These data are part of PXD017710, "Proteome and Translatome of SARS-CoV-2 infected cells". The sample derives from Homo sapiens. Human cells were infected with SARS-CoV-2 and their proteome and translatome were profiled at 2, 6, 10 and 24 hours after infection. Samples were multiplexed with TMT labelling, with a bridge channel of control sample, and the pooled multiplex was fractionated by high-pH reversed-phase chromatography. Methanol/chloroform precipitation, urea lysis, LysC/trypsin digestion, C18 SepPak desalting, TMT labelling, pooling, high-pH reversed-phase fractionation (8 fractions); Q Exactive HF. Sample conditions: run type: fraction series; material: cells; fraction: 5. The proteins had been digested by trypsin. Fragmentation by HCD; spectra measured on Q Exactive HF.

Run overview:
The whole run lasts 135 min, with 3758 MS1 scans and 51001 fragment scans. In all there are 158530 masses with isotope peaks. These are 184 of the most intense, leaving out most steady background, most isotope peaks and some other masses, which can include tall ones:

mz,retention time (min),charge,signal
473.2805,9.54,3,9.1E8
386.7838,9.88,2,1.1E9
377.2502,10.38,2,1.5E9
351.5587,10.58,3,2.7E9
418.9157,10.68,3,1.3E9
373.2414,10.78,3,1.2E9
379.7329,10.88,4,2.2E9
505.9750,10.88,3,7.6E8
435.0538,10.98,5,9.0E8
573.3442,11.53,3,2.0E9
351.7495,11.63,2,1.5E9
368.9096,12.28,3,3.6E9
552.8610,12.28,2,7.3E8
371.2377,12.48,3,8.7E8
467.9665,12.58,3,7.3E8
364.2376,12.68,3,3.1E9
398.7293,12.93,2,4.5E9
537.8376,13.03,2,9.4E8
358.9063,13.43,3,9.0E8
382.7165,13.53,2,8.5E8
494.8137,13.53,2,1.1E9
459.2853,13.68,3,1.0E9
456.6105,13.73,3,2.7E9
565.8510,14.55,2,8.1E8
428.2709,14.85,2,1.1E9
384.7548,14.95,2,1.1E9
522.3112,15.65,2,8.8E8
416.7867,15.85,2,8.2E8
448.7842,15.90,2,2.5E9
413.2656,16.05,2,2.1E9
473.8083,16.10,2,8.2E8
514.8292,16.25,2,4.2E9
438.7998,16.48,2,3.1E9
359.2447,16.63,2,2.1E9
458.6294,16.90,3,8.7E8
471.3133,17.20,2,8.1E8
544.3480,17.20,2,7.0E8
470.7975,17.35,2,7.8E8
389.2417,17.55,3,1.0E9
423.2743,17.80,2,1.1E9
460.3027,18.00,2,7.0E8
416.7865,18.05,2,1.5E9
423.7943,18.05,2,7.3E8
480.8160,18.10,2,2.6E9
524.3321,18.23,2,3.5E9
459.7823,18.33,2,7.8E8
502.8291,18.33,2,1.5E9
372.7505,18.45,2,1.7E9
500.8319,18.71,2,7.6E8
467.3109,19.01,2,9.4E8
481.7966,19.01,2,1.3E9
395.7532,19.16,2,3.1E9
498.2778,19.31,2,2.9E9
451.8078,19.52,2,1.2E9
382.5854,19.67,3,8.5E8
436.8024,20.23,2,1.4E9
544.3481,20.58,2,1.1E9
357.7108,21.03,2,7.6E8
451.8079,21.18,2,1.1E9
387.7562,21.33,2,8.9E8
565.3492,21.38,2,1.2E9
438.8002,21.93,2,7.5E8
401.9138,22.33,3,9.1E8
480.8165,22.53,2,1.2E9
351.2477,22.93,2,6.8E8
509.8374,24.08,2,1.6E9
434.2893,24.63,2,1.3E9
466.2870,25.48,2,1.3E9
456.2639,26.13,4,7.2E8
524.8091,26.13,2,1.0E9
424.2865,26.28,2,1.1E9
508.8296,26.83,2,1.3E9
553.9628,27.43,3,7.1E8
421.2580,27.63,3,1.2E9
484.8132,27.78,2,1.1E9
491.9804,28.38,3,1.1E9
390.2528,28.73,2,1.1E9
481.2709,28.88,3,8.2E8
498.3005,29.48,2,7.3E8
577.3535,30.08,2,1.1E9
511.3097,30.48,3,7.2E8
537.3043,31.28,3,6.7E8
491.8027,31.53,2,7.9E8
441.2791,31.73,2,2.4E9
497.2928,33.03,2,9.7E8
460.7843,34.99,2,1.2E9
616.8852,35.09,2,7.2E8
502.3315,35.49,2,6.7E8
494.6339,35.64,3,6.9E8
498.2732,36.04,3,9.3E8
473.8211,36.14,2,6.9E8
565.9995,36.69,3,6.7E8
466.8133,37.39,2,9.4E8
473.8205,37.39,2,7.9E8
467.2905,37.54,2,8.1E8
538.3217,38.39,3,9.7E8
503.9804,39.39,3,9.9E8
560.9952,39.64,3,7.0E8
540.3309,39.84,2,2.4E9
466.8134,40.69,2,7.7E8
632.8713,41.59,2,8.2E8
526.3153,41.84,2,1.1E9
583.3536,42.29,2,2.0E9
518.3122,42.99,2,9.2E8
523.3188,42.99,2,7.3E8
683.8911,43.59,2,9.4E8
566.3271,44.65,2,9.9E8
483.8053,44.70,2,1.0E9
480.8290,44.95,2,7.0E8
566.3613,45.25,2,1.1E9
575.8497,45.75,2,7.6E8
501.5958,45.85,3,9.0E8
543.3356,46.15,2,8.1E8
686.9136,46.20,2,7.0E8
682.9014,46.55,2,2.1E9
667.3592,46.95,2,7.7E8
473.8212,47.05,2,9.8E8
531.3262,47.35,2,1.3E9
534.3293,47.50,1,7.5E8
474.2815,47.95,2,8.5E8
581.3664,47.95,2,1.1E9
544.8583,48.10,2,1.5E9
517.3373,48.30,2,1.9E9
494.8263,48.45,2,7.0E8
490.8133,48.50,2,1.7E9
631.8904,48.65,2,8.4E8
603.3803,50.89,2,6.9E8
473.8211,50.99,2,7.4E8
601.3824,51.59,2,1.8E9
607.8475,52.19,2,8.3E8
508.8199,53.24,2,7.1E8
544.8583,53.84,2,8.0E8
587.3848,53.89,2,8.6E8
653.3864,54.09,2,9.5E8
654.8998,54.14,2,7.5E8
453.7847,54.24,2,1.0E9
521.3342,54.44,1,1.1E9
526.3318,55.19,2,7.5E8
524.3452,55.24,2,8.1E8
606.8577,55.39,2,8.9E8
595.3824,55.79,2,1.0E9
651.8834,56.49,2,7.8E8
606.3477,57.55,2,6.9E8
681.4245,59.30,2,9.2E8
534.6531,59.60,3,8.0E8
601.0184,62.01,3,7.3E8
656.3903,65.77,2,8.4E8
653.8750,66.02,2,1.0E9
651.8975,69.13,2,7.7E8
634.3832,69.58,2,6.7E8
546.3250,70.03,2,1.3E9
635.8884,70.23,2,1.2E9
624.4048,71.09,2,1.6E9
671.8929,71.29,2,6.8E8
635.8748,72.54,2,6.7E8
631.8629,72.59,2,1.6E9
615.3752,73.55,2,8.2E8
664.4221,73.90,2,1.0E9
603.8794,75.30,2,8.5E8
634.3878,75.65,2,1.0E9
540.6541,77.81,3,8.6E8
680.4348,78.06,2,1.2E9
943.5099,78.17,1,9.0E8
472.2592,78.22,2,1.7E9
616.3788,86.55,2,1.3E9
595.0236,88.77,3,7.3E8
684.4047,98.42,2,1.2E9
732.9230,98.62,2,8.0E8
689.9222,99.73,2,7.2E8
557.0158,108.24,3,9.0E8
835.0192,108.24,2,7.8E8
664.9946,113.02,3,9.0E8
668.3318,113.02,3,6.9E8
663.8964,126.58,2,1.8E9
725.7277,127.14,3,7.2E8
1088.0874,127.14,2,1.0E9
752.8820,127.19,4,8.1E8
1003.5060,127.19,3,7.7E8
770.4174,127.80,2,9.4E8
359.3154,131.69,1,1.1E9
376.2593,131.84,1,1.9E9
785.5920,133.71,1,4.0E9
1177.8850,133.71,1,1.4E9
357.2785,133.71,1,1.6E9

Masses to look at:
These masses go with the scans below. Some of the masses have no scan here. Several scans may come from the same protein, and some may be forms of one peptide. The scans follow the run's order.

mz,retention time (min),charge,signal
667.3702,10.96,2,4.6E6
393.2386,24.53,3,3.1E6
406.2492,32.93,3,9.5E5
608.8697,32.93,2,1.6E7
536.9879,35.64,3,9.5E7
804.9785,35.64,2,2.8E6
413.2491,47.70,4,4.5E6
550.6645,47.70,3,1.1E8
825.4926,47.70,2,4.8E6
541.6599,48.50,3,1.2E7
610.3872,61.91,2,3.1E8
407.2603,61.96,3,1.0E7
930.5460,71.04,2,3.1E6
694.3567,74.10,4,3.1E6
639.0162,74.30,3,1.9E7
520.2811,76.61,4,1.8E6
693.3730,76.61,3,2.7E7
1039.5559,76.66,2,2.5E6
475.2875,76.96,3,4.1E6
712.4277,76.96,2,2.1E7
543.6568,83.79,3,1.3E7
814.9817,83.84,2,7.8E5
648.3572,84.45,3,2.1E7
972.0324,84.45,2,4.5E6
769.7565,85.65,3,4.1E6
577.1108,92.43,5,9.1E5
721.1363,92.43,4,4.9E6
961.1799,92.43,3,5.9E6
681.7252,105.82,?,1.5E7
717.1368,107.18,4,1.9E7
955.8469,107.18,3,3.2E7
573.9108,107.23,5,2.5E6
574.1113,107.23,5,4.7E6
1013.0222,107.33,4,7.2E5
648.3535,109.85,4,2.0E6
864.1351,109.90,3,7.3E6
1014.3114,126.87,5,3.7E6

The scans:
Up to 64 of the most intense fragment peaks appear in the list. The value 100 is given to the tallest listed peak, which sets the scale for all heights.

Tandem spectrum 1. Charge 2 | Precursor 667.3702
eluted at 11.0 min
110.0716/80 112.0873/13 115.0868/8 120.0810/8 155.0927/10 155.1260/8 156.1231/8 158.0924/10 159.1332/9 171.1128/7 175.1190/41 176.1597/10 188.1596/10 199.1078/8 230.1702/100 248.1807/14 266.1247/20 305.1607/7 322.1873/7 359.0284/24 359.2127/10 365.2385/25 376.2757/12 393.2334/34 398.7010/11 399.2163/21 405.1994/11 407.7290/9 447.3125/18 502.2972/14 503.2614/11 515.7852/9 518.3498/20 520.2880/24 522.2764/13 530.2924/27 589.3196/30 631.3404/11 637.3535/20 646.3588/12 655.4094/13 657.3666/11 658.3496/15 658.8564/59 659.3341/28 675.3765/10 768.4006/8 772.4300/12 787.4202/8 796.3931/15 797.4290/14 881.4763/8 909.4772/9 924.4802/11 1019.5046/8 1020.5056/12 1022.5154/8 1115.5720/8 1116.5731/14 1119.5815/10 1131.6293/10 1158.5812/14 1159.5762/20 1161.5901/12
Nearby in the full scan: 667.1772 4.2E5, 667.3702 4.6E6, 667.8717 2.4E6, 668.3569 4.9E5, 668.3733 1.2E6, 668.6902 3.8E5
Assignments:
- 110.0716: immonium H
- 112.0873: immonium R-NH3
- 120.0810: immonium F
- 158.0924: y1-NH3
- 175.1190: y1
- 230.1702: intact tag
- 305.1607: y2-NH3
- 322.1873: y2
- 365.2385: a1
- 393.2334: b1
- 399.2163: b4-NH3++
- 407.7290: b4++
- 502.2972: a2
- 503.2614: y4-NH3
- 520.2880: y4
- 530.2924: b2
- 658.3496: b3
- 658.8564: prec-NH3++
- 787.4202: y6-NH3
- 797.4290: b4-NH3
- 924.4802: y7-NH3
Proposed peptides:
1) (+229.16)-YHQRPTFR	0.99
Protein: Filamin-B (FLNB, O75369)

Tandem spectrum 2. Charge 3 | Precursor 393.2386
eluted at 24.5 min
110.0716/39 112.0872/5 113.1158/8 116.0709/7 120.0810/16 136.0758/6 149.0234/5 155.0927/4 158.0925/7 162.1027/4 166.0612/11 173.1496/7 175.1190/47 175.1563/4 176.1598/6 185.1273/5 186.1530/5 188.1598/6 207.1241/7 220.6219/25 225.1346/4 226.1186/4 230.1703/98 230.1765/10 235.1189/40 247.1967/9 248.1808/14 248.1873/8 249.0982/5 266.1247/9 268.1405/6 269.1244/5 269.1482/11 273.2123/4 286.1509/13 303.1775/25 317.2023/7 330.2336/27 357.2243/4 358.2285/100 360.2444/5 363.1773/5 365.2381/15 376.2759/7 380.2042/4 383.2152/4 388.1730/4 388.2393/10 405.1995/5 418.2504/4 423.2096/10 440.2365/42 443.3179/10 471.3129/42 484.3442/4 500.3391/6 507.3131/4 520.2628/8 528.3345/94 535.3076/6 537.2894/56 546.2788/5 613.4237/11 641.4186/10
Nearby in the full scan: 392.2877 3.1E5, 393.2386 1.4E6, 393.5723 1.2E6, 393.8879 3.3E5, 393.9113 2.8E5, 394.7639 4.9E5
Assignments:
- 110.0716: immonium H
- 112.0872: immonium R-NH3
- 158.0925: y1-NH3
- 175.1190: y1
- 207.1241: int. PH-CO
- 220.6219: y3++
- 230.1703: intact tag
- 235.1189: int. PH
- 266.1247: int. HQ
- 269.1482: y4++
- 286.1509: y2-NH3
- 303.1775: y2
- 330.2336: a1
- 358.2285: b1
- 363.1773: int. PHQ
- 423.2096: y3-NH3
- 440.2365: y3
- 443.3179: a2
- 471.3129: b2
- 500.3391: a3
- 520.2628: y4-NH3
- 528.3345: b3
- 537.2894: y4
- 613.4237: a4
- 641.4186: b4
Proposed peptides:
1) (+229.16)-QLGLPHQR	0.99
Protein: Probable ATP-dependent RNA helicase DDX27 (DDX27, Q96GQ7)

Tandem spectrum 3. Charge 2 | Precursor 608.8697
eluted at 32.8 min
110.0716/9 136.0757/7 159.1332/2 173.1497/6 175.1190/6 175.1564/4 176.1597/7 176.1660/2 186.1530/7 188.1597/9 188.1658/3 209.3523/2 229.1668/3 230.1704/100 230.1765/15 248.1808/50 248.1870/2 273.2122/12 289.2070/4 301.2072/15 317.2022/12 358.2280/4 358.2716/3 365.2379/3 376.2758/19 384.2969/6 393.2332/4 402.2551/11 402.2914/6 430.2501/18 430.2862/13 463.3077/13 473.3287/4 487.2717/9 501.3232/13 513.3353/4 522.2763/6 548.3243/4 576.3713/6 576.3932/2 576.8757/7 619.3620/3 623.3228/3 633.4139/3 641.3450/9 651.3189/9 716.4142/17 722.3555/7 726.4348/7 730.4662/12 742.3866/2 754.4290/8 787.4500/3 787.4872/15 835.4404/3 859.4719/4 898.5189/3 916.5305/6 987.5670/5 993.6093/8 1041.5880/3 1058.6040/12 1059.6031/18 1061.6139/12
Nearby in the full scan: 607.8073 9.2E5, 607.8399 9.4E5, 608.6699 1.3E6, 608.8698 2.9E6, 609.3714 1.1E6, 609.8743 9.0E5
Assignments:
- 230.1704: intact tag
- 273.2122: a1
- 301.2072: b1
- 376.2758: y1
- 402.2551: a2
- 430.2501: b2
- 463.3077: y2
- 487.2717: b3
- 576.3932: y3
- 633.4139: y4
- 641.3450: b5
- 726.4348: a6
- 730.4662: y5
- 754.4290: b6
- 787.4872: y6
- 898.5189: y7-H2O
- 916.5305: y7
Proposed peptides:
1) (+229.16)-AEGPGLSK(+229.16)	0.99
Protein: Filamin-B (FLNB, O75369)

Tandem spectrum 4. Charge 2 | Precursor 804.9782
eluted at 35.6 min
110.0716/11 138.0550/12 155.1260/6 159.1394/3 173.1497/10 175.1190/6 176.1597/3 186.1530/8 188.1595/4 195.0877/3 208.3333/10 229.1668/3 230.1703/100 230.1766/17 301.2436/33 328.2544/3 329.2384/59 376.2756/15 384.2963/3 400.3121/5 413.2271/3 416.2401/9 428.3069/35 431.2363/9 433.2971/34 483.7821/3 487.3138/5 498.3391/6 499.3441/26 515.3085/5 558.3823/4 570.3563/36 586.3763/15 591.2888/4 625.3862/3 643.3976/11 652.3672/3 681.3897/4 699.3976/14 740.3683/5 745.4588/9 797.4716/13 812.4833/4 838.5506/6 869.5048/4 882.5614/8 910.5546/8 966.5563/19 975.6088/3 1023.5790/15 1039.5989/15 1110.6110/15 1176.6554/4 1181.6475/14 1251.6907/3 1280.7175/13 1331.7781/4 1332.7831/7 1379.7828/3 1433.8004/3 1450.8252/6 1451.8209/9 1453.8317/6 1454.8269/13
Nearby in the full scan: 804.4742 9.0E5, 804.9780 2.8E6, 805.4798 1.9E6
Assignments:
- 110.0716: immonium H
- 195.0877: int. HG
- 230.1703: intact tag
- 301.2436: a1
- 329.2384: b1
- 376.2756: y1
- 400.3121: a2
- 428.3069: b2
- 433.2971: y2
- 483.7821: y7++
- 499.3441: b3
- 558.3823: a4
- 570.3563: y3
- 586.3763: b4
- 591.2888: int. PGLEHG
- 625.3862: b5-H2O
- 643.3976: b5
- 681.3897: y4-H2O
- 699.3976: y4
- 797.4716: b7
- 812.4833: y5
- 869.5048: y6
- 882.5614: a8
- 910.5546: b8
- 966.5563: y7
- 1023.5790: y8
- 1039.5989: b9
- 1110.6110: y9
- 1176.6554: b10
- 1181.6475: y10
- 1280.7175: y11
Proposed peptides:
1) (+229.16)-VVASGPGLEHGK(+229.16)	0.99
Protein: Filamin-B (FLNB, O75369)

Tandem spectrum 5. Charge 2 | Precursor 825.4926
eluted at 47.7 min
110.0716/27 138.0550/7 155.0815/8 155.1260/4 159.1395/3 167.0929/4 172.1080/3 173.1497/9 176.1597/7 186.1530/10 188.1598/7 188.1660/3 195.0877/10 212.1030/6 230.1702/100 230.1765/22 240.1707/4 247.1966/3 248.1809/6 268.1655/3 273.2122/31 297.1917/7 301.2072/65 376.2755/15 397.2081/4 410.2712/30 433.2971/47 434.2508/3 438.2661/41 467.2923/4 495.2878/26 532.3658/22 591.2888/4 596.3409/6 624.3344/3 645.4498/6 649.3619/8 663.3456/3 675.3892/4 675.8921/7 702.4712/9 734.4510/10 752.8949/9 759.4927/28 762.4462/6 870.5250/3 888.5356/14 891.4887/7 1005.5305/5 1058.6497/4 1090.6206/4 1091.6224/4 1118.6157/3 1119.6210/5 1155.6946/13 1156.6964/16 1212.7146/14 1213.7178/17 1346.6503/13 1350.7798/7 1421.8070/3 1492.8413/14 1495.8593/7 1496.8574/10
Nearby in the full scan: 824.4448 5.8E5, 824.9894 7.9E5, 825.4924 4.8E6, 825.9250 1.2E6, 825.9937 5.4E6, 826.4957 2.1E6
Assignments:
- 110.0716: immonium H
- 155.0815: int. GP
- 167.0929: int. HG-CO
- 195.0877: int. HG
- 212.1030: int. GPG
- 230.1702: intact tag
- 268.1655: int. PGL
- 273.2122: a1
- 301.2072: b1
- 376.2755: y1
- 397.2081: int. PGLE
- 410.2712: a2
- 433.2971: y2
- 438.2661: b2
- 467.2923: a3
- 495.2878: b3
- 532.3658: y3
- 645.4498: y4
- 649.3619: b5
- 675.3892: y12++
- 702.4712: y5
- 734.4510: a6
- 759.4927: y6
- 762.4462: b6
- 870.5250: y7-H2O
- 888.5356: y7
- 891.4887: b7
- 1005.5305: b9
- 1058.6497: y9
- 1090.6206: a10
- 1091.6224: a10 isotope
- 1118.6157: b10
- 1155.6946: y10
- 1156.6964: y10 isotope
- 1212.7146: y11
- 1213.7178: y11 isotope
Proposed peptides:
1) (+229.16)-AHGPGLEGGLVGK(+229.16)	0.99
Protein: Filamin-B (FLNB, O75369)

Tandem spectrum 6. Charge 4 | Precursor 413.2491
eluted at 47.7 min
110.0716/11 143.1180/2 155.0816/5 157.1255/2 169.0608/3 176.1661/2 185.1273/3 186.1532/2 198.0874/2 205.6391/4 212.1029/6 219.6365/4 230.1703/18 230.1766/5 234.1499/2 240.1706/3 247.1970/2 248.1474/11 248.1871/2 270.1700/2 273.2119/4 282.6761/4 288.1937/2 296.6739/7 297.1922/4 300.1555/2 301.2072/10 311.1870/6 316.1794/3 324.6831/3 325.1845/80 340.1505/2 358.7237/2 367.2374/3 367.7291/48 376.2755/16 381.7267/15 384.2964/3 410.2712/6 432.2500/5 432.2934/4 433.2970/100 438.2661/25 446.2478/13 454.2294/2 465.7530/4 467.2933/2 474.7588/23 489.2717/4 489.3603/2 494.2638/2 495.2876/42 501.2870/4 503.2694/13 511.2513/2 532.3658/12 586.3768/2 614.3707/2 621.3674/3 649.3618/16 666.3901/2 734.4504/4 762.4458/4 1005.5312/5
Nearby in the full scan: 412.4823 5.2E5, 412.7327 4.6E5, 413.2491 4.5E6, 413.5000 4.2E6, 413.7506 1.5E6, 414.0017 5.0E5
Same neutral mass as scan 5, in a different charge state and at about the same time. The peaks in common include scan 5's b2, b3, b5, b6, b9, y1, y2 and y3.
Assignments:
- 110.0716: immonium H
- 155.0816: int. GP
- 212.1029: int. GPG
- 219.6365: b2++
- 230.1703: intact tag
- 248.1474: b3++
- 273.2119: a1
- 296.6739: b4++
- 300.1555: int. GLE
- 301.2072: b1
- 316.1794: b5-H2O++
- 325.1845: b5++
- 376.2755: y1
- 381.7267: b6++
- 410.2712: a2
- 433.2970: y2
- 438.2661: b2
- 446.2478: b7++
- 454.2294: int. PGLEG
- 465.7530: b8-H2O++
- 467.2933: a3
- 474.7588: b8++
- 494.2638: b9-H2O++
- 495.2876: b3
- 503.2694: b9++
- 511.2513: int. PGLEGG
- 532.3658: y3
- 621.3674: a5
- 649.3618: b5
- 666.3901: y12-H2O++
- 734.4504: a6
- 762.4458: b6
- 1005.5312: b9
Proposed peptides:
1) (+229.16)-AHGPGLEGGLVGK(+229.16)	0.99
Protein: Filamin-B (FLNB, O75369)

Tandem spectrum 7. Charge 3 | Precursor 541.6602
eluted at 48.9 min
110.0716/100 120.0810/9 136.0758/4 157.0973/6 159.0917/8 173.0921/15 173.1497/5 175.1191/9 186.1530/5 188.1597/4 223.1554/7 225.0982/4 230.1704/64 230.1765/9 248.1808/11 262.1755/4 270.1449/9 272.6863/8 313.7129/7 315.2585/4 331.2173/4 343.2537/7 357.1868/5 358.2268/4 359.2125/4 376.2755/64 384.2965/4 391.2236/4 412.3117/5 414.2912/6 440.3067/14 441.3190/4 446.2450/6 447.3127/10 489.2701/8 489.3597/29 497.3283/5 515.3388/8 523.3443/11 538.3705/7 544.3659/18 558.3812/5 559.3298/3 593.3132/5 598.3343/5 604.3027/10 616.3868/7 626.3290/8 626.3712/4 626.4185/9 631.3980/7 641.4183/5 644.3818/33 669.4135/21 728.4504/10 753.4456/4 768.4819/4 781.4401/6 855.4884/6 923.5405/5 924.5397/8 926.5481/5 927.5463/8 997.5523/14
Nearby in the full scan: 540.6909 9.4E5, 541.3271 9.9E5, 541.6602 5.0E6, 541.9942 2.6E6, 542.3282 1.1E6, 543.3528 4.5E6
Assignments:
- 110.0716: immonium H
- 157.0973: int. VG
- 230.1704: intact tag
- 313.7129: y3++
- 376.2755: y1
- 391.2236: y5-NH3++
- 412.3117: a2
- 440.3067: b2
- 489.3597: y2
- 523.3443: b3-H2O
- 626.4185: y3
- 641.4183: a4
- 669.4135: b4
- 768.4819: b5
- 781.4401: y5-NH3
- 855.4884: y6
- 997.5523: b8
Proposed peptides:
1) (+229.16)-PLTQVGGDHIK(+229.16)	0.99
Protein: Filamin-B (FLNB, O75369)

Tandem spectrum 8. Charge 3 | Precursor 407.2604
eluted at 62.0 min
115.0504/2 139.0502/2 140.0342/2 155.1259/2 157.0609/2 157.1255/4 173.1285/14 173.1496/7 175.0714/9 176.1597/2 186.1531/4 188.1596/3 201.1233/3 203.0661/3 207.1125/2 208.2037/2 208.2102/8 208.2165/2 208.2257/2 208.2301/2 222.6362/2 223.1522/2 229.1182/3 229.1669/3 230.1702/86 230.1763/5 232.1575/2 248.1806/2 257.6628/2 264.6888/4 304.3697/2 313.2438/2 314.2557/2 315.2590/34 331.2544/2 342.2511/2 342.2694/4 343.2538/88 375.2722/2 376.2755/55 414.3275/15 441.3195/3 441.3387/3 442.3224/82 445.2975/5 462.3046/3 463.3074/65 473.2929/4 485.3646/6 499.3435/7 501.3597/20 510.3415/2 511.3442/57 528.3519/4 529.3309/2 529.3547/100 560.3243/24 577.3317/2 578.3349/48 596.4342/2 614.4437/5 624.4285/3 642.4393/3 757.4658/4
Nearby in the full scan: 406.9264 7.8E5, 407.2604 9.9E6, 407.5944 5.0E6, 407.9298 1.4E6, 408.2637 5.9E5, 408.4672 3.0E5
Assignments:
- 173.1285: int. SI-CO
- 175.0714: int. DS-CO
- 201.1233: int. SI
- 203.0661: int. DS
- 223.1522: y2-H2O++
- 229.1182: int. ID
- 230.1702: intact tag
- 232.1575: y2++
- 315.2590: a1
- 343.2538: b1
- 376.2755: y1
- 414.3275: a2
- 442.3224: b2
- 445.2975: y2-H2O
- 463.3074: y2
- 501.3597: a3
- 511.3442: b3-H2O
- 529.3547: b3
- 560.3243: y3-H2O
- 578.3349: y3
- 614.4437: a4
- 624.4285: b4-H2O
- 642.4393: b4
- 757.4658: b5
Proposed peptides:
1) (+229.16)-LVSIDSK(+229.16)	0.99
Protein: Filamin-B (FLNB, O75369) (or a close relative)

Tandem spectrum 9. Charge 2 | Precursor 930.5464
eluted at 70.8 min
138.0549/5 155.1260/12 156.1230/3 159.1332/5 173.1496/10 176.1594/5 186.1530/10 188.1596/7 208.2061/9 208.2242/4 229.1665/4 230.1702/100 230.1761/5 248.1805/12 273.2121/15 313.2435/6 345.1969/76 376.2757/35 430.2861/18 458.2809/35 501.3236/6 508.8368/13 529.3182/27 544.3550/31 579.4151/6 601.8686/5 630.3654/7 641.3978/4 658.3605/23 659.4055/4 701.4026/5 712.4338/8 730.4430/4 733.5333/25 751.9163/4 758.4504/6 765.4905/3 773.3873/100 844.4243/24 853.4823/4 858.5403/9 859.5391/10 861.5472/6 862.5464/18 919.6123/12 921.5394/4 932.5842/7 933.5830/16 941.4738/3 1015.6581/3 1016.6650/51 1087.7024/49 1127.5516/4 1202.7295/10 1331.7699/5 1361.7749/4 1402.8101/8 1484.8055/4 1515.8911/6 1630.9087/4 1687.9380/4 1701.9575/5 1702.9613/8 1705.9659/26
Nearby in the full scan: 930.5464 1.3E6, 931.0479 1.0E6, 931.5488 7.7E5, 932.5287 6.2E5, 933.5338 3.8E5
Assignments:
- 230.1702: intact tag
- 345.1969: b1
- 376.2757: y1
- 430.2861: a2
- 458.2809: b2
- 501.3236: a3
- 529.3182: b3
- 544.3550: y5++
- 601.8686: y6++
- 630.3654: a4
- 641.3978: int. PWK(+229.16)
- 658.3605: b4
- 712.4338: int. APWK(+229.16)
- 733.5333: y2
- 758.4504: y9++
- 773.3873: b5
- 844.4243: b6
- 919.6123: y3
- 921.5394: prec-H2O++
- 941.4738: b7
- 1016.6650: y4
- 1087.7024: y5
- 1127.5516: b8
- 1202.7295: y6
- 1331.7699: y7
- 1402.8101: y8
- 1484.8055: b9
- 1515.8911: y9
Proposed peptides:
1) (+229.16)-DLAEDAPWK(+229.16)K(+229.16)	0.99
Protein: Filamin-B (FLNB, O75369) (or a close relative)

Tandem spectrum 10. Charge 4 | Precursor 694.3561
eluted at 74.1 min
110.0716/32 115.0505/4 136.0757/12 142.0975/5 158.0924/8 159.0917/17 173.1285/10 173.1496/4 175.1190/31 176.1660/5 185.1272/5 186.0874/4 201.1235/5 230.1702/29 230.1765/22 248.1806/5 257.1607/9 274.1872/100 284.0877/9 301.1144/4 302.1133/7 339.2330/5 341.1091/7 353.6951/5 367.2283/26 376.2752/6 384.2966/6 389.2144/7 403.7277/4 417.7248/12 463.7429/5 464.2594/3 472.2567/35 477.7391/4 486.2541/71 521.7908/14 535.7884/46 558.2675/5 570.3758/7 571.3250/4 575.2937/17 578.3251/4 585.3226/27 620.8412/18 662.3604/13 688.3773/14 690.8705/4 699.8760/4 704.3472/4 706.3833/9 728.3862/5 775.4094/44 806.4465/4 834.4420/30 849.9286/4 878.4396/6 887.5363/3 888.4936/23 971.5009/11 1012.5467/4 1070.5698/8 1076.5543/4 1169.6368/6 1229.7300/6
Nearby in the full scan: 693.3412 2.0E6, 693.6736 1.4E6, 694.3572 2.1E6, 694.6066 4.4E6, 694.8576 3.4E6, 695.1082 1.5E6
Assignments:
- 110.0716: immonium H
- 115.0505: int. GG
- 158.0924: y1-NH3
- 159.0917: immonium W
- 173.1285: int. LS-CO
- 175.1190: y1
- 186.0874: int. GQ
- 201.1235: int. LS
- 230.1702: intact tag
- 257.1607: y2-NH3
- 274.1872: y2
- 301.1144: int. GQD
- 302.1133: int. WD
- 339.2330: a1
- 353.6951: b4++
- 367.2283: b1
- 389.2144: y3
- 417.7248: b5++
- 464.2594: int. QHVV
- 477.7391: b6-NH3++
- 486.2541: b6++
- 535.7884: b7++
- 558.2675: y4-NH3
- 575.2937: y4
- 578.3251: b3
- 585.3226: b8++
- 620.8412: b9++
- 662.3604: b10-H2O++
- 688.3773: y5
- 690.8705: b11-H2O++
- 699.8760: b11++
- 704.3472: int. PNQQHV
- 706.3833: b4
- 728.3862: b12++
- 775.4094: y6
- 806.4465: a5
- 834.4420: b5
- 849.9286: b14++
- 878.4396: b15++
- 888.4936: y7
- 971.5009: b6
- 1070.5698: b7
- 1076.5543: y9
- 1169.6368: b8
Proposed peptides:
1) (+229.16)-HPNQQHVVATGGQDGMLSIWDVR	0.99
Protein: Nucleoporin Nup43 (NUP43, Q8NFH3)

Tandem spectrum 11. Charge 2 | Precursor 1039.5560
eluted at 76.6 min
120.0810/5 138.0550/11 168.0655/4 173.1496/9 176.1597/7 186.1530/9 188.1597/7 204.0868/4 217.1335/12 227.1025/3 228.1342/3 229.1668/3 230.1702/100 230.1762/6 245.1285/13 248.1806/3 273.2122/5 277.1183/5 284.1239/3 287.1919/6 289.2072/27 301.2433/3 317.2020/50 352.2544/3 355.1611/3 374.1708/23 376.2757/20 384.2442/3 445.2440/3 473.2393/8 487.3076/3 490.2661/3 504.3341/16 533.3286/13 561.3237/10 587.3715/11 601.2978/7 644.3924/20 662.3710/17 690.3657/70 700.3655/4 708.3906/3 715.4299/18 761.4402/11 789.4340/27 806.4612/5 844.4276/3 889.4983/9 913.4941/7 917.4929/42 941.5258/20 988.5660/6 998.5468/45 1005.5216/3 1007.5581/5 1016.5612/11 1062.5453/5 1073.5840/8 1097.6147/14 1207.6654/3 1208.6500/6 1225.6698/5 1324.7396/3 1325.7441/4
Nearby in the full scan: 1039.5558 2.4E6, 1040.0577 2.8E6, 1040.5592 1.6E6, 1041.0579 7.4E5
Assignments:
- 120.0810: immonium F
- 217.1335: int. PF-CO
- 227.1025: int. PE
- 228.1342: int. VQ
- 230.1702: intact tag
- 245.1285: int. PF
- 277.1183: int. FE
- 284.1239: int. GPE
- 289.2072: a1
- 317.2020: b1
- 355.1611: int. GPEA
- 374.1708: int. PFE
- 376.2757: y1
- 473.2393: int. PFEV
- 487.3076: y2-NH3
- 504.3341: y2
- 533.3286: a3
- 561.3237: b3
- 587.3715: y3-CH4SO
- 601.2978: int. PFEVQ
- 644.3924: y4-CH4SO
- 662.3710: a4
- 690.3657: b4
- 700.3655: int. PFEVQV
- 708.3906: y4
- 715.4299: y5-CH4SO
- 761.4402: a5
- 789.4340: b5
- 889.4983: a6
- 917.4929: b6
- 941.5258: y7-CH4SO
- 988.5660: a7
- 998.5468: b7-H2O
- 1005.5216: y7
- 1007.5581: prec-CH4SO++
- 1016.5612: b7
- 1062.5453: y8
- 1073.5840: b8
- 1097.6147: y9-CH4SO
- 1225.6698: y10-CH4SO
- 1324.7396: y11-CH4SO
- 1325.7441: y11-CH4SO isotope
Proposed peptides:
1) (+229.16)-SPFEVQVGPEAGM(+15.99)QK(+229.16)	0.99
Protein: Filamin-B (FLNB, O75369)

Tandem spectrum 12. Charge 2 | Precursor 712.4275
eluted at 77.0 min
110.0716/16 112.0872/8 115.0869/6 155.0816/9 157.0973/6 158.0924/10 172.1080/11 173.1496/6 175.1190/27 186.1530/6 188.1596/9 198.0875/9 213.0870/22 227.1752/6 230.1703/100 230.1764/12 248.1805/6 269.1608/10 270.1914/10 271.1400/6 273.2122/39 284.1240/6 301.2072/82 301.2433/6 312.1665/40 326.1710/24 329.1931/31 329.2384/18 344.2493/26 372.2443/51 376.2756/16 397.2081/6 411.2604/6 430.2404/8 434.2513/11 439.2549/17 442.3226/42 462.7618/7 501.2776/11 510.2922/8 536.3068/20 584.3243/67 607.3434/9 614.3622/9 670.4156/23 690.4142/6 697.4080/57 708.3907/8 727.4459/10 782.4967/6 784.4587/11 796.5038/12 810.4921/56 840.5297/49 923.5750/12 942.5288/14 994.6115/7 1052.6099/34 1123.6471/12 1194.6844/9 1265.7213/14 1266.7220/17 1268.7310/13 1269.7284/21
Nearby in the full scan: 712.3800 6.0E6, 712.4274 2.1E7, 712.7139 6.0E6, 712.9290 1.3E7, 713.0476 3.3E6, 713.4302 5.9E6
Assignments:
- 112.0872: immonium R-NH3
- 155.0816: int. PG
- 158.0924: y1-NH3
- 175.1190: y1
- 213.0870: int. PD
- 227.1752: int. IL
- 230.1703: intact tag
- 273.2122: a1
- 284.1240: int. APD
- 301.2072: b1
- 312.1665: y3-NH3
- 326.1710: int. PDI
- 329.1931: y3
- 344.2493: a2
- 372.2443: b2
- 397.2081: int. APDI
- 430.2404: y4
- 439.2549: int. PDIL
- 501.2776: y5
- 584.3243: b4
- 614.3622: y6
- 697.4080: b5
- 727.4459: y7
- 782.4967: a6
- 810.4921: b6
- 840.5297: y8
- 923.5750: b7
- 994.6115: b8
- 1052.6099: y10
- 1123.6471: y11
Proposed peptides:
1) (+229.16)-AAPDILIATPGR	0.99
Protein: Probable ATP-dependent RNA helicase DDX27 (DDX27, Q96GQ7)
Probable co-eluting peptide: (+229.16)-VLPMNTGVEAGETAC(+57.02)K(+229.16), 3+, precursor 712.38. Ions: y1 376.2756, b2 442.3226, y2 536.3068, y3 607.3434, b4 670.4156, y4 708.3907, b5 784.4587, b7 942.5288

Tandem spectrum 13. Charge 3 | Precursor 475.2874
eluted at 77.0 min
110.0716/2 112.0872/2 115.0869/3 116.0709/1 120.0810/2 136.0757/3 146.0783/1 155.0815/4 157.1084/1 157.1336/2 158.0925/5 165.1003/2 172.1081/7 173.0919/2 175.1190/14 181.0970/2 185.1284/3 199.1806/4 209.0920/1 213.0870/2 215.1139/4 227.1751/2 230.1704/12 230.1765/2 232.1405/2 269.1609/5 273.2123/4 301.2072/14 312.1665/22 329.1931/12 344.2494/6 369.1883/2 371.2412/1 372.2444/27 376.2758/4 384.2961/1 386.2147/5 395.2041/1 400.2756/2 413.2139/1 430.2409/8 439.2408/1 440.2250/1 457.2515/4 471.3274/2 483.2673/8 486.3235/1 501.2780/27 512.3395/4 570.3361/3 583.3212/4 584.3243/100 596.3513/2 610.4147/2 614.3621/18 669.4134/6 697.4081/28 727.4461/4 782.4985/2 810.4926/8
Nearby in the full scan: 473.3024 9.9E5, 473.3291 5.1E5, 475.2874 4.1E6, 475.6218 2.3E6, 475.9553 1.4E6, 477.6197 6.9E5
Same neutral mass as scan 12, at another charge and at about the same time. Recurring here: scan 12's b5, b6, y1, y3, y4, y5, y6 and y7.
Assignments:
- 112.0872: immonium R-NH3
- 155.0815: int. PG
- 157.1084: y1-H2O
- 157.1336: int. IA-CO
- 158.0925: y1-NH3
- 165.1003: y3++
- 173.0919: int. AT
- 175.1190: y1
- 185.1284: int. IA
- 199.1806: int. IL-CO
- 213.0870: int. PD
- 215.1139: y2-NH3
- 227.1751: int. IL
- 230.1704: intact tag
- 232.1405: y2
- 273.2123: a1
- 301.2072: b1
- 312.1665: y3-NH3
- 329.1931: y3
- 344.2494: a2
- 372.2444: b2
- 413.2139: y4-NH3
- 430.2409: y4
- 483.2673: y5-H2O
- 501.2780: y5
- 584.3243: b4
- 596.3513: y6-H2O
- 614.3621: y6
- 669.4134: a5
- 697.4081: b5
- 727.4461: y7
- 782.4985: a6
- 810.4926: b6
Proposed peptides:
1) (+229.16)-AAPDILIATPGR	0.99
Protein: Probable ATP-dependent RNA helicase DDX27 (DDX27, Q96GQ7)

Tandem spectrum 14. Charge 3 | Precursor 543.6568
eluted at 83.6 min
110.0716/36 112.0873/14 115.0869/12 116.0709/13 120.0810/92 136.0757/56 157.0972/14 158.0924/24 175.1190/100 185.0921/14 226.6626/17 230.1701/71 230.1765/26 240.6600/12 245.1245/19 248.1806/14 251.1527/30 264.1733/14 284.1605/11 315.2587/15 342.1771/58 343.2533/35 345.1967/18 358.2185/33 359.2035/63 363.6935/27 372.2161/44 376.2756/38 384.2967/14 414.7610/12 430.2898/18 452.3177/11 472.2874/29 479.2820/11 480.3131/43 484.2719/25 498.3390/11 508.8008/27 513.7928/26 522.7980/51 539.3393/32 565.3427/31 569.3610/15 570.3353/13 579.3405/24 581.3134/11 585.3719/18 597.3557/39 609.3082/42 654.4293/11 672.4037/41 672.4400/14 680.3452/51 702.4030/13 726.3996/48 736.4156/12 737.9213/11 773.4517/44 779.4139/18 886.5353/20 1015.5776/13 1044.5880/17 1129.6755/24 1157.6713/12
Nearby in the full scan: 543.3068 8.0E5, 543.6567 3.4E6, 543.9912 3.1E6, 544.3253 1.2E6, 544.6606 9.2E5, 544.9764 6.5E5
Assignments:
- 112.0873: immonium R-NH3
- 157.0972: int. PS-CO
- 158.0924: y1-NH3
- 175.1190: y1
- 185.0921: int. PS
- 230.1701: intact tag
- 245.1245: y2-NH3
- 251.1527: b2++
- 342.1771: y3-NH3
- 345.1967: b1
- 359.2035: y3
- 372.2161: b4++
- 472.2874: y4
- 479.2820: b6++
- 484.2719: b2-NH3
- 513.7928: b7-H2O++
- 522.7980: b7++
- 570.3353: b8-H2O++
- 579.3405: b8++
- 585.3719: y5
- 597.3557: b3-NH3
- 672.4037: y6
- 726.3996: b4-NH3
- 773.4517: y7
- 886.5353: y8
- 1015.5776: y9
- 1044.5880: b7
- 1129.6755: a8
- 1157.6713: b8
Proposed peptides:
1) (+229.16)-DRIEITSLLPSR	0.99
Protein: Nucleoporin Nup43 (NUP43, Q8NFH3)

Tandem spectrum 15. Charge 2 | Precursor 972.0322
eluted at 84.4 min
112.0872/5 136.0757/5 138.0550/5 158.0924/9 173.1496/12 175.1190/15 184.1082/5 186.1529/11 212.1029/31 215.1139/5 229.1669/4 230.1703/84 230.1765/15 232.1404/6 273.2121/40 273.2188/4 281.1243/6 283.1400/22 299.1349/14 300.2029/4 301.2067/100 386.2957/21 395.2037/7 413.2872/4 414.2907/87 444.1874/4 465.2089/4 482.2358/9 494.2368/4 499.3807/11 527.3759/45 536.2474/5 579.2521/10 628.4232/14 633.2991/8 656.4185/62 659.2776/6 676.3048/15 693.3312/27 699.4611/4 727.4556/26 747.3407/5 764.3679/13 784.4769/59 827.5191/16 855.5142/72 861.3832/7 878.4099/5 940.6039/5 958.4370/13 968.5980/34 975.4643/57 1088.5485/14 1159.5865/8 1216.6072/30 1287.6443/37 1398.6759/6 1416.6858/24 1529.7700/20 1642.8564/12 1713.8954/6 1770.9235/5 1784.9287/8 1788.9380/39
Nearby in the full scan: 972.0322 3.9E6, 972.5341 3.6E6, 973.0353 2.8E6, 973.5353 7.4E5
Assignments:
- 112.0872: immonium R-NH3
- 136.0757: immonium Y
- 158.0924: y1-NH3
- 175.1190: y1
- 184.1082: int. PN-CO
- 212.1029: int. PN
- 215.1139: y2-NH3
- 230.1703: intact tag
- 232.1404: y2
- 273.2121: a1
- 281.1243: int. PNS-H2O
- 283.1400: int. PNA
- 299.1349: int. PNS
- 301.2067: b1
- 386.2957: a2
- 395.2037: y3
- 414.2907: b2
- 465.2089: y4-NH3
- 482.2358: y4
- 494.2368: int. PNAPN
- 499.3807: a3
- 527.3759: b3
- 579.2521: y5-NH3
- 628.4232: a4
- 656.4185: b4
- 676.3048: y6-NH3
- 693.3312: y6
- 699.4611: a5
- 727.4556: b5
- 747.3407: y7-NH3
- 764.3679: y7
- 784.4769: b6
- 827.5191: a7
- 855.5142: b7
- 861.3832: y8-NH3
- 878.4099: y8
- 940.6039: a8
- 958.4370: y9-NH3
- 968.5980: b8
- 975.4643: y9
- 1088.5485: y10
- 1159.5865: y11
- 1216.6072: y12
- 1287.6443: y13
- 1398.6759: y14-H2O
- 1416.6858: y14
- 1529.7700: y15
- 1642.8564: y16
Proposed peptides:
1) (+229.16)-ALLEAGALPNAPNSYGR	0.99
Protein: Cyclin-dependent kinase inhibitor 2A (CDKN2A, P42771)

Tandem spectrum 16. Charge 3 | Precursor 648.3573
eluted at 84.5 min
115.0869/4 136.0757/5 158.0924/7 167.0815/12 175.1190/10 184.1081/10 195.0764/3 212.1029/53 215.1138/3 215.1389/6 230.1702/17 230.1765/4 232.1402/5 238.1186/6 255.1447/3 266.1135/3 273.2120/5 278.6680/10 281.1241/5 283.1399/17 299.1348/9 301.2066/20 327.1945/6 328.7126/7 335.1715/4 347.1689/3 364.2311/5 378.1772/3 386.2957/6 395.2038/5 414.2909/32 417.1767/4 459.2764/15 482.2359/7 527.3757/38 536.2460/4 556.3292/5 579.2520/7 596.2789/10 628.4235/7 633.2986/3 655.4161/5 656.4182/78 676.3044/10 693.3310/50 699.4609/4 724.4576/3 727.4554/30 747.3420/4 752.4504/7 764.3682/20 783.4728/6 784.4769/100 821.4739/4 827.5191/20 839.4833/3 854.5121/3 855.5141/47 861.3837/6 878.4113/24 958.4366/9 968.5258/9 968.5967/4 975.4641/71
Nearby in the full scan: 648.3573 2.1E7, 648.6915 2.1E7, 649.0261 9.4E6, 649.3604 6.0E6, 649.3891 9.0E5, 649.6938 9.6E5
The same neutral mass as scan 15, at another charge and at about the same time. Recurring here: that scan's y1, y2, y3, y4, y6, y7, y8 and y9.
Assignments:
- 136.0757: immonium Y
- 158.0924: y1-NH3
- 175.1190: y1
- 184.1081: int. PN-CO
- 212.1029: int. PN
- 215.1138: y2-NH3
- 230.1702: intact tag
- 232.1402: y2
- 273.2120: a1
- 281.1241: int. PNS-H2O
- 283.1399: int. PNA
- 299.1348: int. PNS
- 301.2066: b1
- 347.1689: y6++
- 378.1772: y3-NH3
- 386.2957: a2
- 395.2038: y3
- 414.2909: b2
- 482.2359: y4
- 527.3757: b3
- 579.2520: y5-NH3
- 596.2789: y5
- 628.4235: a4
- 656.4182: b4
- 676.3044: y6-NH3
- 693.3310: y6
- 699.4609: a5
- 727.4554: b5
- 747.3420: y7-NH3
- 764.3682: y7
- 784.4769: b6
- 827.5191: a7
- 855.5141: b7
- 861.3837: y8-NH3
- 878.4113: y8
- 958.4366: y9-NH3
- 968.5967: b8
- 975.4641: y9
Proposed peptides:
1) (+229.16)-ALLEAGALPNAPNSYGR	0.99
Protein: Cyclin-dependent kinase inhibitor 2A (CDKN2A, P42771)

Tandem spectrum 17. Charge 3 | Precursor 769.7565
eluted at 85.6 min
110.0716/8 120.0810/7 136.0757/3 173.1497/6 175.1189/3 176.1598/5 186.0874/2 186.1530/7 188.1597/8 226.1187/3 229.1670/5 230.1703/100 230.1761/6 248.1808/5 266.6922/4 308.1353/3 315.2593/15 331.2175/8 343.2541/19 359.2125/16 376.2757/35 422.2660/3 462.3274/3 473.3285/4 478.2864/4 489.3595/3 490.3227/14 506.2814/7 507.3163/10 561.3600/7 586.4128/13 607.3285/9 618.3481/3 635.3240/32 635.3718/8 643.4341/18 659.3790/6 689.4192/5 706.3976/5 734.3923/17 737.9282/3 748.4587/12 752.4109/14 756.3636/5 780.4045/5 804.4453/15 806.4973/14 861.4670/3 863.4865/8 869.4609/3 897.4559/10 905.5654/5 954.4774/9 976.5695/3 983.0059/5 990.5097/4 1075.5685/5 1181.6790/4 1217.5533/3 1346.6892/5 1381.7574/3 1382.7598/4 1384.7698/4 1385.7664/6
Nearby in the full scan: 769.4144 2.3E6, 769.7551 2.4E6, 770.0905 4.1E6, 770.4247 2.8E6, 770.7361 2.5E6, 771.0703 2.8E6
Assignments:
- 120.0810: immonium F
- 230.1703: intact tag
- 315.2593: a1
- 343.2541: b1
- 376.2757: y1
- 462.3274: a2
- 490.3227: b2
- 507.3163: y2
- 561.3600: b3
- 618.3481: y3-NH3
- 635.3718: y3
- 659.3790: y9++
- 689.4192: b4
- 748.4587: y4
- 752.4109: y11++
- 780.4045: b12++
- 804.4453: b5
- 861.4670: b6
- 863.4865: y5
- 976.5695: y6
- 983.0059: y15++
- 990.5097: b7
Proposed peptides:
1) (+229.16)-IFAQDGEGQRIDIQMK(+229.16)	0.99
Protein: Filamin-B (FLNB, O75369)

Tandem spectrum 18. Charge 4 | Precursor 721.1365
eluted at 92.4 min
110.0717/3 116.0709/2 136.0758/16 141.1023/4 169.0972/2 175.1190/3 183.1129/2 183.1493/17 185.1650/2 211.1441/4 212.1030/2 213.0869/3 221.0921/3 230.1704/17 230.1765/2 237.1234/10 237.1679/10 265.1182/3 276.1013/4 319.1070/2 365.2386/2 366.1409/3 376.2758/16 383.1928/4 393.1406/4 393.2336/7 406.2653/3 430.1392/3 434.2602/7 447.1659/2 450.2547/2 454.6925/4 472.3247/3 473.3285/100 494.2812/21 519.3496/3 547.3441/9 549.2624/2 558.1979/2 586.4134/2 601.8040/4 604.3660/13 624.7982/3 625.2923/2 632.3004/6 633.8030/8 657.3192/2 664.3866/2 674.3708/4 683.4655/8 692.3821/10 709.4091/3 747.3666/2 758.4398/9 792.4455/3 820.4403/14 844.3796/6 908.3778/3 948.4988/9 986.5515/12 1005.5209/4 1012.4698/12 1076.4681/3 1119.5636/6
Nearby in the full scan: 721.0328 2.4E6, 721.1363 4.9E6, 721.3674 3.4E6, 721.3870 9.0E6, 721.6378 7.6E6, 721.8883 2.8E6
Assignments:
- 136.0758: immonium Y
- 183.1493: int. PI-CO
- 211.1441: int. PI
- 213.0869: int. DP
- 221.0921: int. YG
- 230.1704: intact tag
- 237.1234: int. TY-CO
- 237.1679: y2++
- 265.1182: int. TY
- 276.1013: int. M(+15.99)Q
- 319.1070: int. GNM(+15.99)
- 365.2386: a1
- 376.2758: y1
- 383.1928: int. GDPI
- 393.1406: int. YGGD
- 393.2336: b1
- 447.1659: int. QGNM(+15.99)
- 473.3285: y2
- 494.2812: b2
- 586.4134: y3
- 664.3866: a4
- 674.3708: b4-H2O
- 683.4655: y4
- 692.3821: b4
- 792.4455: a5
- 820.4403: b5
- 948.4988: b6
- 1005.5209: b7
- 1119.5636: b8
Proposed peptides:
1) (+229.16)-YTPTQQGNM(+15.99)QVLVTYGGDPIPK(+229.16)	0.99
Protein: Filamin-B (FLNB, O75369)

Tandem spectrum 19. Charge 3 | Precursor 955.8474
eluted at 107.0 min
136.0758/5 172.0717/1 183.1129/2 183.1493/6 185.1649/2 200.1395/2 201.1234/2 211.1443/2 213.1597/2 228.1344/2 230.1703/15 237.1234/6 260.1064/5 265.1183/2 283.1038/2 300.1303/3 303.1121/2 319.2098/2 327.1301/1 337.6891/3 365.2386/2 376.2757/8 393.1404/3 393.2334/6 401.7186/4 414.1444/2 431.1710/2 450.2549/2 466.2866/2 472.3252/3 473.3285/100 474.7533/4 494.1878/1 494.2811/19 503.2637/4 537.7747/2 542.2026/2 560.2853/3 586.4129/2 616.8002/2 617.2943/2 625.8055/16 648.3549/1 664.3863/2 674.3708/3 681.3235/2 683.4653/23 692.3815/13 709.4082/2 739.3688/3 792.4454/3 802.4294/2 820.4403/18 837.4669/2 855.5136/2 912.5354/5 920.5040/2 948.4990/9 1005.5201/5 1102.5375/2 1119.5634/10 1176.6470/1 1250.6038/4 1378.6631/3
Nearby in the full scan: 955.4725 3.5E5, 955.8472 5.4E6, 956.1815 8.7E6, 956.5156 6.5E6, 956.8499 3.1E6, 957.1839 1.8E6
Relative to scan 18, the neutral mass is about 16.00 Da lighter. The peaks in common include that scan's b5, b6, b7, b8, y1, y2, y3 and y4.
Assignments:
- 136.0758: immonium Y
- 172.0717: int. GN
- 183.1129: int. VT-H2O
- 183.1493: int. PI-CO
- 185.1649: int. VL-CO
- 200.1395: int. QV-CO
- 201.1234: int. VT
- 211.1443: int. PI
- 213.1597: int. VL
- 228.1344: int. QV
- 230.1703: intact tag
- 237.1234: int. TY-CO
- 260.1064: int. MQ
- 265.1183: int. TY
- 300.1303: int. QGN
- 303.1121: int. GNM
- 327.1301: int. GGDP
- 365.2386: a1
- 376.2757: y1
- 393.1404: int. YGGD
- 393.2334: b1
- 431.1710: int. QGNM
- 466.2866: a2
- 473.3285: y2
- 494.2811: b2
- 586.4129: y3
- 664.3863: a4
- 674.3708: b4-H2O
- 683.4653: y4
- 692.3815: b4
- 792.4454: a5
- 802.4294: b5-H2O
- 820.4403: b5
- 855.5136: y6
- 912.5354: y7
- 920.5040: a6
- 948.4990: b6
- 1005.5201: b7
- 1102.5375: b8-NH3
- 1119.5634: b8
- 1176.6470: y9
- 1250.6038: b9
- 1378.6631: b10
Proposed peptides:
1) (+229.16)-YTPTQQGNMQVLVTYGGDPIPK(+229.16)	0.99
Protein: Filamin-B (FLNB, O75369)

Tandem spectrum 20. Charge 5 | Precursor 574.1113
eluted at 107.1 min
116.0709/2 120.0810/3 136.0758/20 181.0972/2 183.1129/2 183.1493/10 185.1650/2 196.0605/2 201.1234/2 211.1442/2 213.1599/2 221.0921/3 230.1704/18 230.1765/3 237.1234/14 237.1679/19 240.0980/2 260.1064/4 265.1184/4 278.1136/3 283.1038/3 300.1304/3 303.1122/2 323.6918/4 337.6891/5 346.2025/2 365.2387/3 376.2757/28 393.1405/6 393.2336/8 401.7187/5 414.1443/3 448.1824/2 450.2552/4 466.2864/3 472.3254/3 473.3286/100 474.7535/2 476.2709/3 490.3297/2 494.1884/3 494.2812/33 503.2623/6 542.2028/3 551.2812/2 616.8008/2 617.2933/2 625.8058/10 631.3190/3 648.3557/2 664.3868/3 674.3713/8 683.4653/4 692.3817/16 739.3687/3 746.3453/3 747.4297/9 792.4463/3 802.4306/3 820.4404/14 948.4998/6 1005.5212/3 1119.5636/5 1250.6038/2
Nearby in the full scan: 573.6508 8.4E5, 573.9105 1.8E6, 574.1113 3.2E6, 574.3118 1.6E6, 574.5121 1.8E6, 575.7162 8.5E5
Assignments:
- 136.0758: immonium Y
- 183.1129: int. VT-H2O
- 183.1493: int. PI-CO
- 185.1650: int. VL-CO
- 201.1234: int. VT
- 211.1442: int. PI
- 213.1599: int. VL
- 221.0921: int. YG
- 230.1704: intact tag
- 237.1234: int. TY-CO
- 237.1679: y2++
- 260.1064: int. MQ
- 265.1184: int. TY
- 278.1136: int. YGG
- 300.1304: int. QGN
- 303.1122: int. GNM
- 365.2387: a1
- 376.2757: y1
- 393.1405: int. YGGD
- 393.2336: b1
- 466.2864: a2
- 473.3286: y2
- 476.2709: b2-H2O
- 494.2812: b2
- 664.3868: a4
- 674.3713: b4-H2O
- 683.4653: y4
- 692.3817: b4
- 792.4463: a5
- 802.4306: b5-H2O
- 820.4404: b5
- 948.4998: b6
- 1005.5212: b7
- 1119.5636: b8
- 1250.6038: b9
Proposed peptides:
1) (+229.16)-YTPTQQGNMQVLVTYGGDPIPK(+229.16) selected as M+1	0.99
Protein: Filamin-B (FLNB, O75369)

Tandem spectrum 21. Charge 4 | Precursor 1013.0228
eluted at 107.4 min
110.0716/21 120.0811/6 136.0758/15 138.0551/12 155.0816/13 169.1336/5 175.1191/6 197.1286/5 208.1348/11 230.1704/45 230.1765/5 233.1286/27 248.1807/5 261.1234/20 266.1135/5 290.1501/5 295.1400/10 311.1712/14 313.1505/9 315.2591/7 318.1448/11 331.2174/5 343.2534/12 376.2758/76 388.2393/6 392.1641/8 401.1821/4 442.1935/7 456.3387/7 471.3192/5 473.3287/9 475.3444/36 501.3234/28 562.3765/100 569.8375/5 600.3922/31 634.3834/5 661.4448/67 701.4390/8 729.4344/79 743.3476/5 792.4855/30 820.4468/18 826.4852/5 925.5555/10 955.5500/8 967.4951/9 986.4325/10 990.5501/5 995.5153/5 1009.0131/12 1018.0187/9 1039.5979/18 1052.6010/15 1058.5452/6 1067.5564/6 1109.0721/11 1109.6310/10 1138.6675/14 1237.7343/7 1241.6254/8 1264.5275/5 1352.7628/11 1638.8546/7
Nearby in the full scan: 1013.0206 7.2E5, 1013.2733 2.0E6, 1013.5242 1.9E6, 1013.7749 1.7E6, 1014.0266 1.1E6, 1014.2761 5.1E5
Assignments:
- 110.0716: immonium H
- 136.0758: immonium Y
- 155.0816: int. GP
- 169.1336: int. PV-CO
- 197.1286: int. PV
- 230.1704: intact tag
- 233.1286: int. PY-CO
- 261.1234: int. PY
- 295.1400: int. PSQ-H2O
- 311.1712: int. PVN
- 313.1505: int. PSQ
- 318.1448: int. GPY
- 331.2174: b1
- 376.2758: y1
- 388.2393: b2
- 392.1641: int. PYM
- 442.1935: int. PSQE
- 473.3287: a3
- 475.3444: y2
- 501.3234: b3
- 562.3765: y3
- 600.3922: b4
- 661.4448: y4
- 701.4390: a5
- 729.4344: b5
- 792.4855: y5
- 826.4852: b6
- 925.5555: b7
- 955.5500: y6
- 967.4951: b17++
- 1009.0131: b18-H2O++
- 1018.0187: b18++
- 1039.5979: b8
- 1052.6010: y7
- 1058.5452: y17++
- 1067.5564: b19++
- 1109.0721: b20-H2O++
- 1109.6310: y8
- 1138.6675: b9
- 1237.7343: b10
- 1241.6254: b22-NH3++
- 1352.7628: b11
- 1638.8546: b14
Proposed peptides:
1) (+229.16)-TGLVEPVNVVDNGDGTHTVTYTPSQEGPYMVSVK(+229.16)	0.99
Protein: a variant or close relative of Filamin-B (FLNB, O75369)

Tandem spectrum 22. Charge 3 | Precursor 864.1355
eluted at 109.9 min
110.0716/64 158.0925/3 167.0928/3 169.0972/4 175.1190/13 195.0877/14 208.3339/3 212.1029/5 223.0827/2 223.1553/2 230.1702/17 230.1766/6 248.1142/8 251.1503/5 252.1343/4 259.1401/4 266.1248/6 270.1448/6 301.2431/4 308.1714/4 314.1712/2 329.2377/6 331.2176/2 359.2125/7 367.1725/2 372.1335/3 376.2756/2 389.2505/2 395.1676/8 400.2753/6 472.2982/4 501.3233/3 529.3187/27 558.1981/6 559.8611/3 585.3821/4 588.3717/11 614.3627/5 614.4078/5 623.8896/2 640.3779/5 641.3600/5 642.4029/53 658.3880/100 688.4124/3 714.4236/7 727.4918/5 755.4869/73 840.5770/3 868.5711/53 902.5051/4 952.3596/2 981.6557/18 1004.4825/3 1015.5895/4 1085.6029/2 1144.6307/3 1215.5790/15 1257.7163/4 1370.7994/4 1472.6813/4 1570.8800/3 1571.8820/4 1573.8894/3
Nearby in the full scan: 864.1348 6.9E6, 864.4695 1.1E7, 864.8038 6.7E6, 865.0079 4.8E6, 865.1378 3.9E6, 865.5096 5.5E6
Assignments:
- 110.0716: immonium H
- 158.0925: y1-NH3
- 167.0928: int. HG-CO
- 169.0972: int. PA
- 175.1190: y1
- 195.0877: int. HG
- 212.1029: int. PN
- 223.1553: int. LH-CO
- 230.1702: intact tag
- 251.1503: int. LH
- 252.1343: int. PAT-H2O
- 259.1401: y2-NH3
- 266.1248: int. HGA
- 270.1448: int. PAT
- 301.2431: a1
- 308.1714: int. LHG
- 314.1712: int. AEL
- 329.2377: b1
- 372.1335: int. PNC(+57.02)
- 389.2505: y3
- 395.1676: int. HGAE
- 400.2753: b2
- 501.3233: a3
- 529.3187: b3
- 558.1981: int. PNC(+57.02)AD
- 559.8611: b8++
- 588.3717: b9++
- 614.4078: a4
- 623.8896: b10++
- 640.3779: y6-H2O
- 641.3600: y6-NH3
- 642.4029: b4
- 658.3880: y6
- 688.4124: b11++
- 727.4918: a5
- 755.4869: b5
- 840.5770: a6
- 868.5711: b6
- 981.6557: b7
- 1004.4825: y9
- 1215.5790: y11
- 1472.6813: y14
Proposed peptides:
1) (+229.16)-VAELLLLHGAEPNC(+57.02)ADPATLTR	0.99
Protein: Cyclin-dependent kinase inhibitor 2A (CDKN2A, P42771) (or a close relative)

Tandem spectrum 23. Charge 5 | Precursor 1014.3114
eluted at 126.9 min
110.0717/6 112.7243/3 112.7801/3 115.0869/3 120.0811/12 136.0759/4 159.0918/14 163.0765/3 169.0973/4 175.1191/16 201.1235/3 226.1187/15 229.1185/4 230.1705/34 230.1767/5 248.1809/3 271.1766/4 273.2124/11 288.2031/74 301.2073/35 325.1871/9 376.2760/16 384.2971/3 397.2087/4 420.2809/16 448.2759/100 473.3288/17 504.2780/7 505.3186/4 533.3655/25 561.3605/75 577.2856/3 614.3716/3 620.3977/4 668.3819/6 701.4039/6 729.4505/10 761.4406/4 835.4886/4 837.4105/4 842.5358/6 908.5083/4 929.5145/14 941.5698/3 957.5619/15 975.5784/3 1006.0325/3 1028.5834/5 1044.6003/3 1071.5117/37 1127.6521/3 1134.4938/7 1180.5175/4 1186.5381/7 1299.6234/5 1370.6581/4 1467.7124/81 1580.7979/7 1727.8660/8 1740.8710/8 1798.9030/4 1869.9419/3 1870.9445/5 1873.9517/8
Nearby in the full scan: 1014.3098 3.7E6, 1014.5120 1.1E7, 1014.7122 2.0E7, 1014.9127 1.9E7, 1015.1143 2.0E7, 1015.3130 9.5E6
Assignments:
- 110.0717: immonium H
- 120.0811: immonium F
- 136.0759: immonium Y
- 159.0918: immonium W
- 230.1705: intact tag
- 376.2760: y1
- 473.3288: y2
- 577.2856: b3
- 620.3977: y3
- 835.4886: y5
- 1134.4938: b8
Proposed peptides:
1) (+229.16)-EAM(+15.99)QQADDWLGVPQVITPEEIIHPDVDEHSVMTYLSQFPK(+229.16)	0.60
Protein: Filamin-B (FLNB, O75369), if the peptide is right

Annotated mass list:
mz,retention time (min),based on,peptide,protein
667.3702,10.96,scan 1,(+229.16)-YHQRPTFR,FLNB
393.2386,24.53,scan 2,(+229.16)-QLGLPHQR,DDX27
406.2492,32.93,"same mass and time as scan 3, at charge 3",(+229.16)-AEGPGLSK(+229.16),FLNB
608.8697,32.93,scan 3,(+229.16)-AEGPGLSK(+229.16),FLNB
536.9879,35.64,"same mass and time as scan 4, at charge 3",(+229.16)-VVASGPGLEHGK(+229.16),FLNB
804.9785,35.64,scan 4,(+229.16)-VVASGPGLEHGK(+229.16),FLNB
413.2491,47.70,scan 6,(+229.16)-AHGPGLEGGLVGK(+229.16),FLNB
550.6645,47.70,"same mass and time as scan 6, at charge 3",(+229.16)-AHGPGLEGGLVGK(+229.16),FLNB
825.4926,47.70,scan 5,(+229.16)-AHGPGLEGGLVGK(+229.16),FLNB
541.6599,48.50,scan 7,(+229.16)-PLTQVGGDHIK(+229.16),FLNB
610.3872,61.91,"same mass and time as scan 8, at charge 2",(+229.16)-LVSIDSK(+229.16),FLNB (or a close relative)
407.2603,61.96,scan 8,(+229.16)-LVSIDSK(+229.16),FLNB (or a close relative)
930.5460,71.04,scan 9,(+229.16)-DLAEDAPWK(+229.16)K(+229.16),FLNB (or a close relative)
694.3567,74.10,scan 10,(+229.16)-HPNQQHVVATGGQDGMLSIWDVR,NUP43
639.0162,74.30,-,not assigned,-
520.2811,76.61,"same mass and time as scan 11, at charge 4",(+229.16)-SPFEVQVGPEAGM(+15.99)QK(+229.16),FLNB
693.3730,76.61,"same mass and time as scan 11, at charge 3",(+229.16)-SPFEVQVGPEAGM(+15.99)QK(+229.16),FLNB
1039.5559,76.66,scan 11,(+229.16)-SPFEVQVGPEAGM(+15.99)QK(+229.16),FLNB
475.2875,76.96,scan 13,(+229.16)-AAPDILIATPGR,DDX27
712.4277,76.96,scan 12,(+229.16)-AAPDILIATPGR,DDX27
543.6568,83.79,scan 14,(+229.16)-DRIEITSLLPSR,NUP43
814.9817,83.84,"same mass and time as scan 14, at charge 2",(+229.16)-DRIEITSLLPSR,NUP43
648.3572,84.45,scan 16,(+229.16)-ALLEAGALPNAPNSYGR,CDKN2A
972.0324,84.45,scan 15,(+229.16)-ALLEAGALPNAPNSYGR,CDKN2A
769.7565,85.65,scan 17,(+229.16)-IFAQDGEGQRIDIQMK(+229.16),FLNB
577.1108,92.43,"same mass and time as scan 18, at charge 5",(+229.16)-YTPTQQGNM(+15.99)QVLVTYGGDPIPK(+229.16),FLNB
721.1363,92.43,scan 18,(+229.16)-YTPTQQGNM(+15.99)QVLVTYGGDPIPK(+229.16),FLNB
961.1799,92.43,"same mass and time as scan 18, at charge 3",(+229.16)-YTPTQQGNM(+15.99)QVLVTYGGDPIPK(+229.16),FLNB
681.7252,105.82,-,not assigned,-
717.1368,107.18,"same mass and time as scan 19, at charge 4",(+229.16)-YTPTQQGNMQVLVTYGGDPIPK(+229.16),FLNB
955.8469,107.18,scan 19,(+229.16)-YTPTQQGNMQVLVTYGGDPIPK(+229.16),FLNB
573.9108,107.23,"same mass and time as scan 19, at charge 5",(+229.16)-YTPTQQGNMQVLVTYGGDPIPK(+229.16),FLNB
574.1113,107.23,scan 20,(+229.16)-YTPTQQGNMQVLVTYGGDPIPK(+229.16) selected as M+1,FLNB
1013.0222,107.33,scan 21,(+229.16)-TGLVEPVNVVDNGDGTHTVTYTPSQEGPYMVSVK(+229.16),a variant or close relative of FLNB
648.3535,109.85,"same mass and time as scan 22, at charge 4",(+229.16)-VAELLLLHGAEPNC(+57.02)ADPATLTR,CDKN2A (or a close relative)
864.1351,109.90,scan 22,(+229.16)-VAELLLLHGAEPNC(+57.02)ADPATLTR,CDKN2A (or a close relative)
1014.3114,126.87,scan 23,(+229.16)-EAM(+15.99)QQADDWLGVPQVITPEEIIHPDVDEHSVMTYLSQFPK(+229.16) (uncertain),"FLNB, if the peptide is right"

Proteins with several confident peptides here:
- Scans 1, 3, 4, 5, 6, 7, 8, 9, 11, 17, 18, 19, 20 and 21: 11 peptides of Filamin-B (FLNB, O75369) or of its close relatives. Scan 23 may belong here too.
- Scans 2, 12 and 13: 2 peptides of Probable ATP-dependent RNA helicase DDX27 (DDX27, Q96GQ7). These scans cover residues 307-318 and 743-750 of its 765 residues.
- Scans 10 and 14: 2 peptides of Nucleoporin Nup43 (NUP43, Q8NFH3). These scans cover residues 226-248 and 338-349 of its 380 residues.
- Scans 15, 16 and 22: 2 peptides of Cyclin-dependent kinase inhibitor 2A (CDKN2A, P42771). These scans cover residues 30-46 and 59-80 of its 156 residues. 1 of the peptides could also come from a close relative.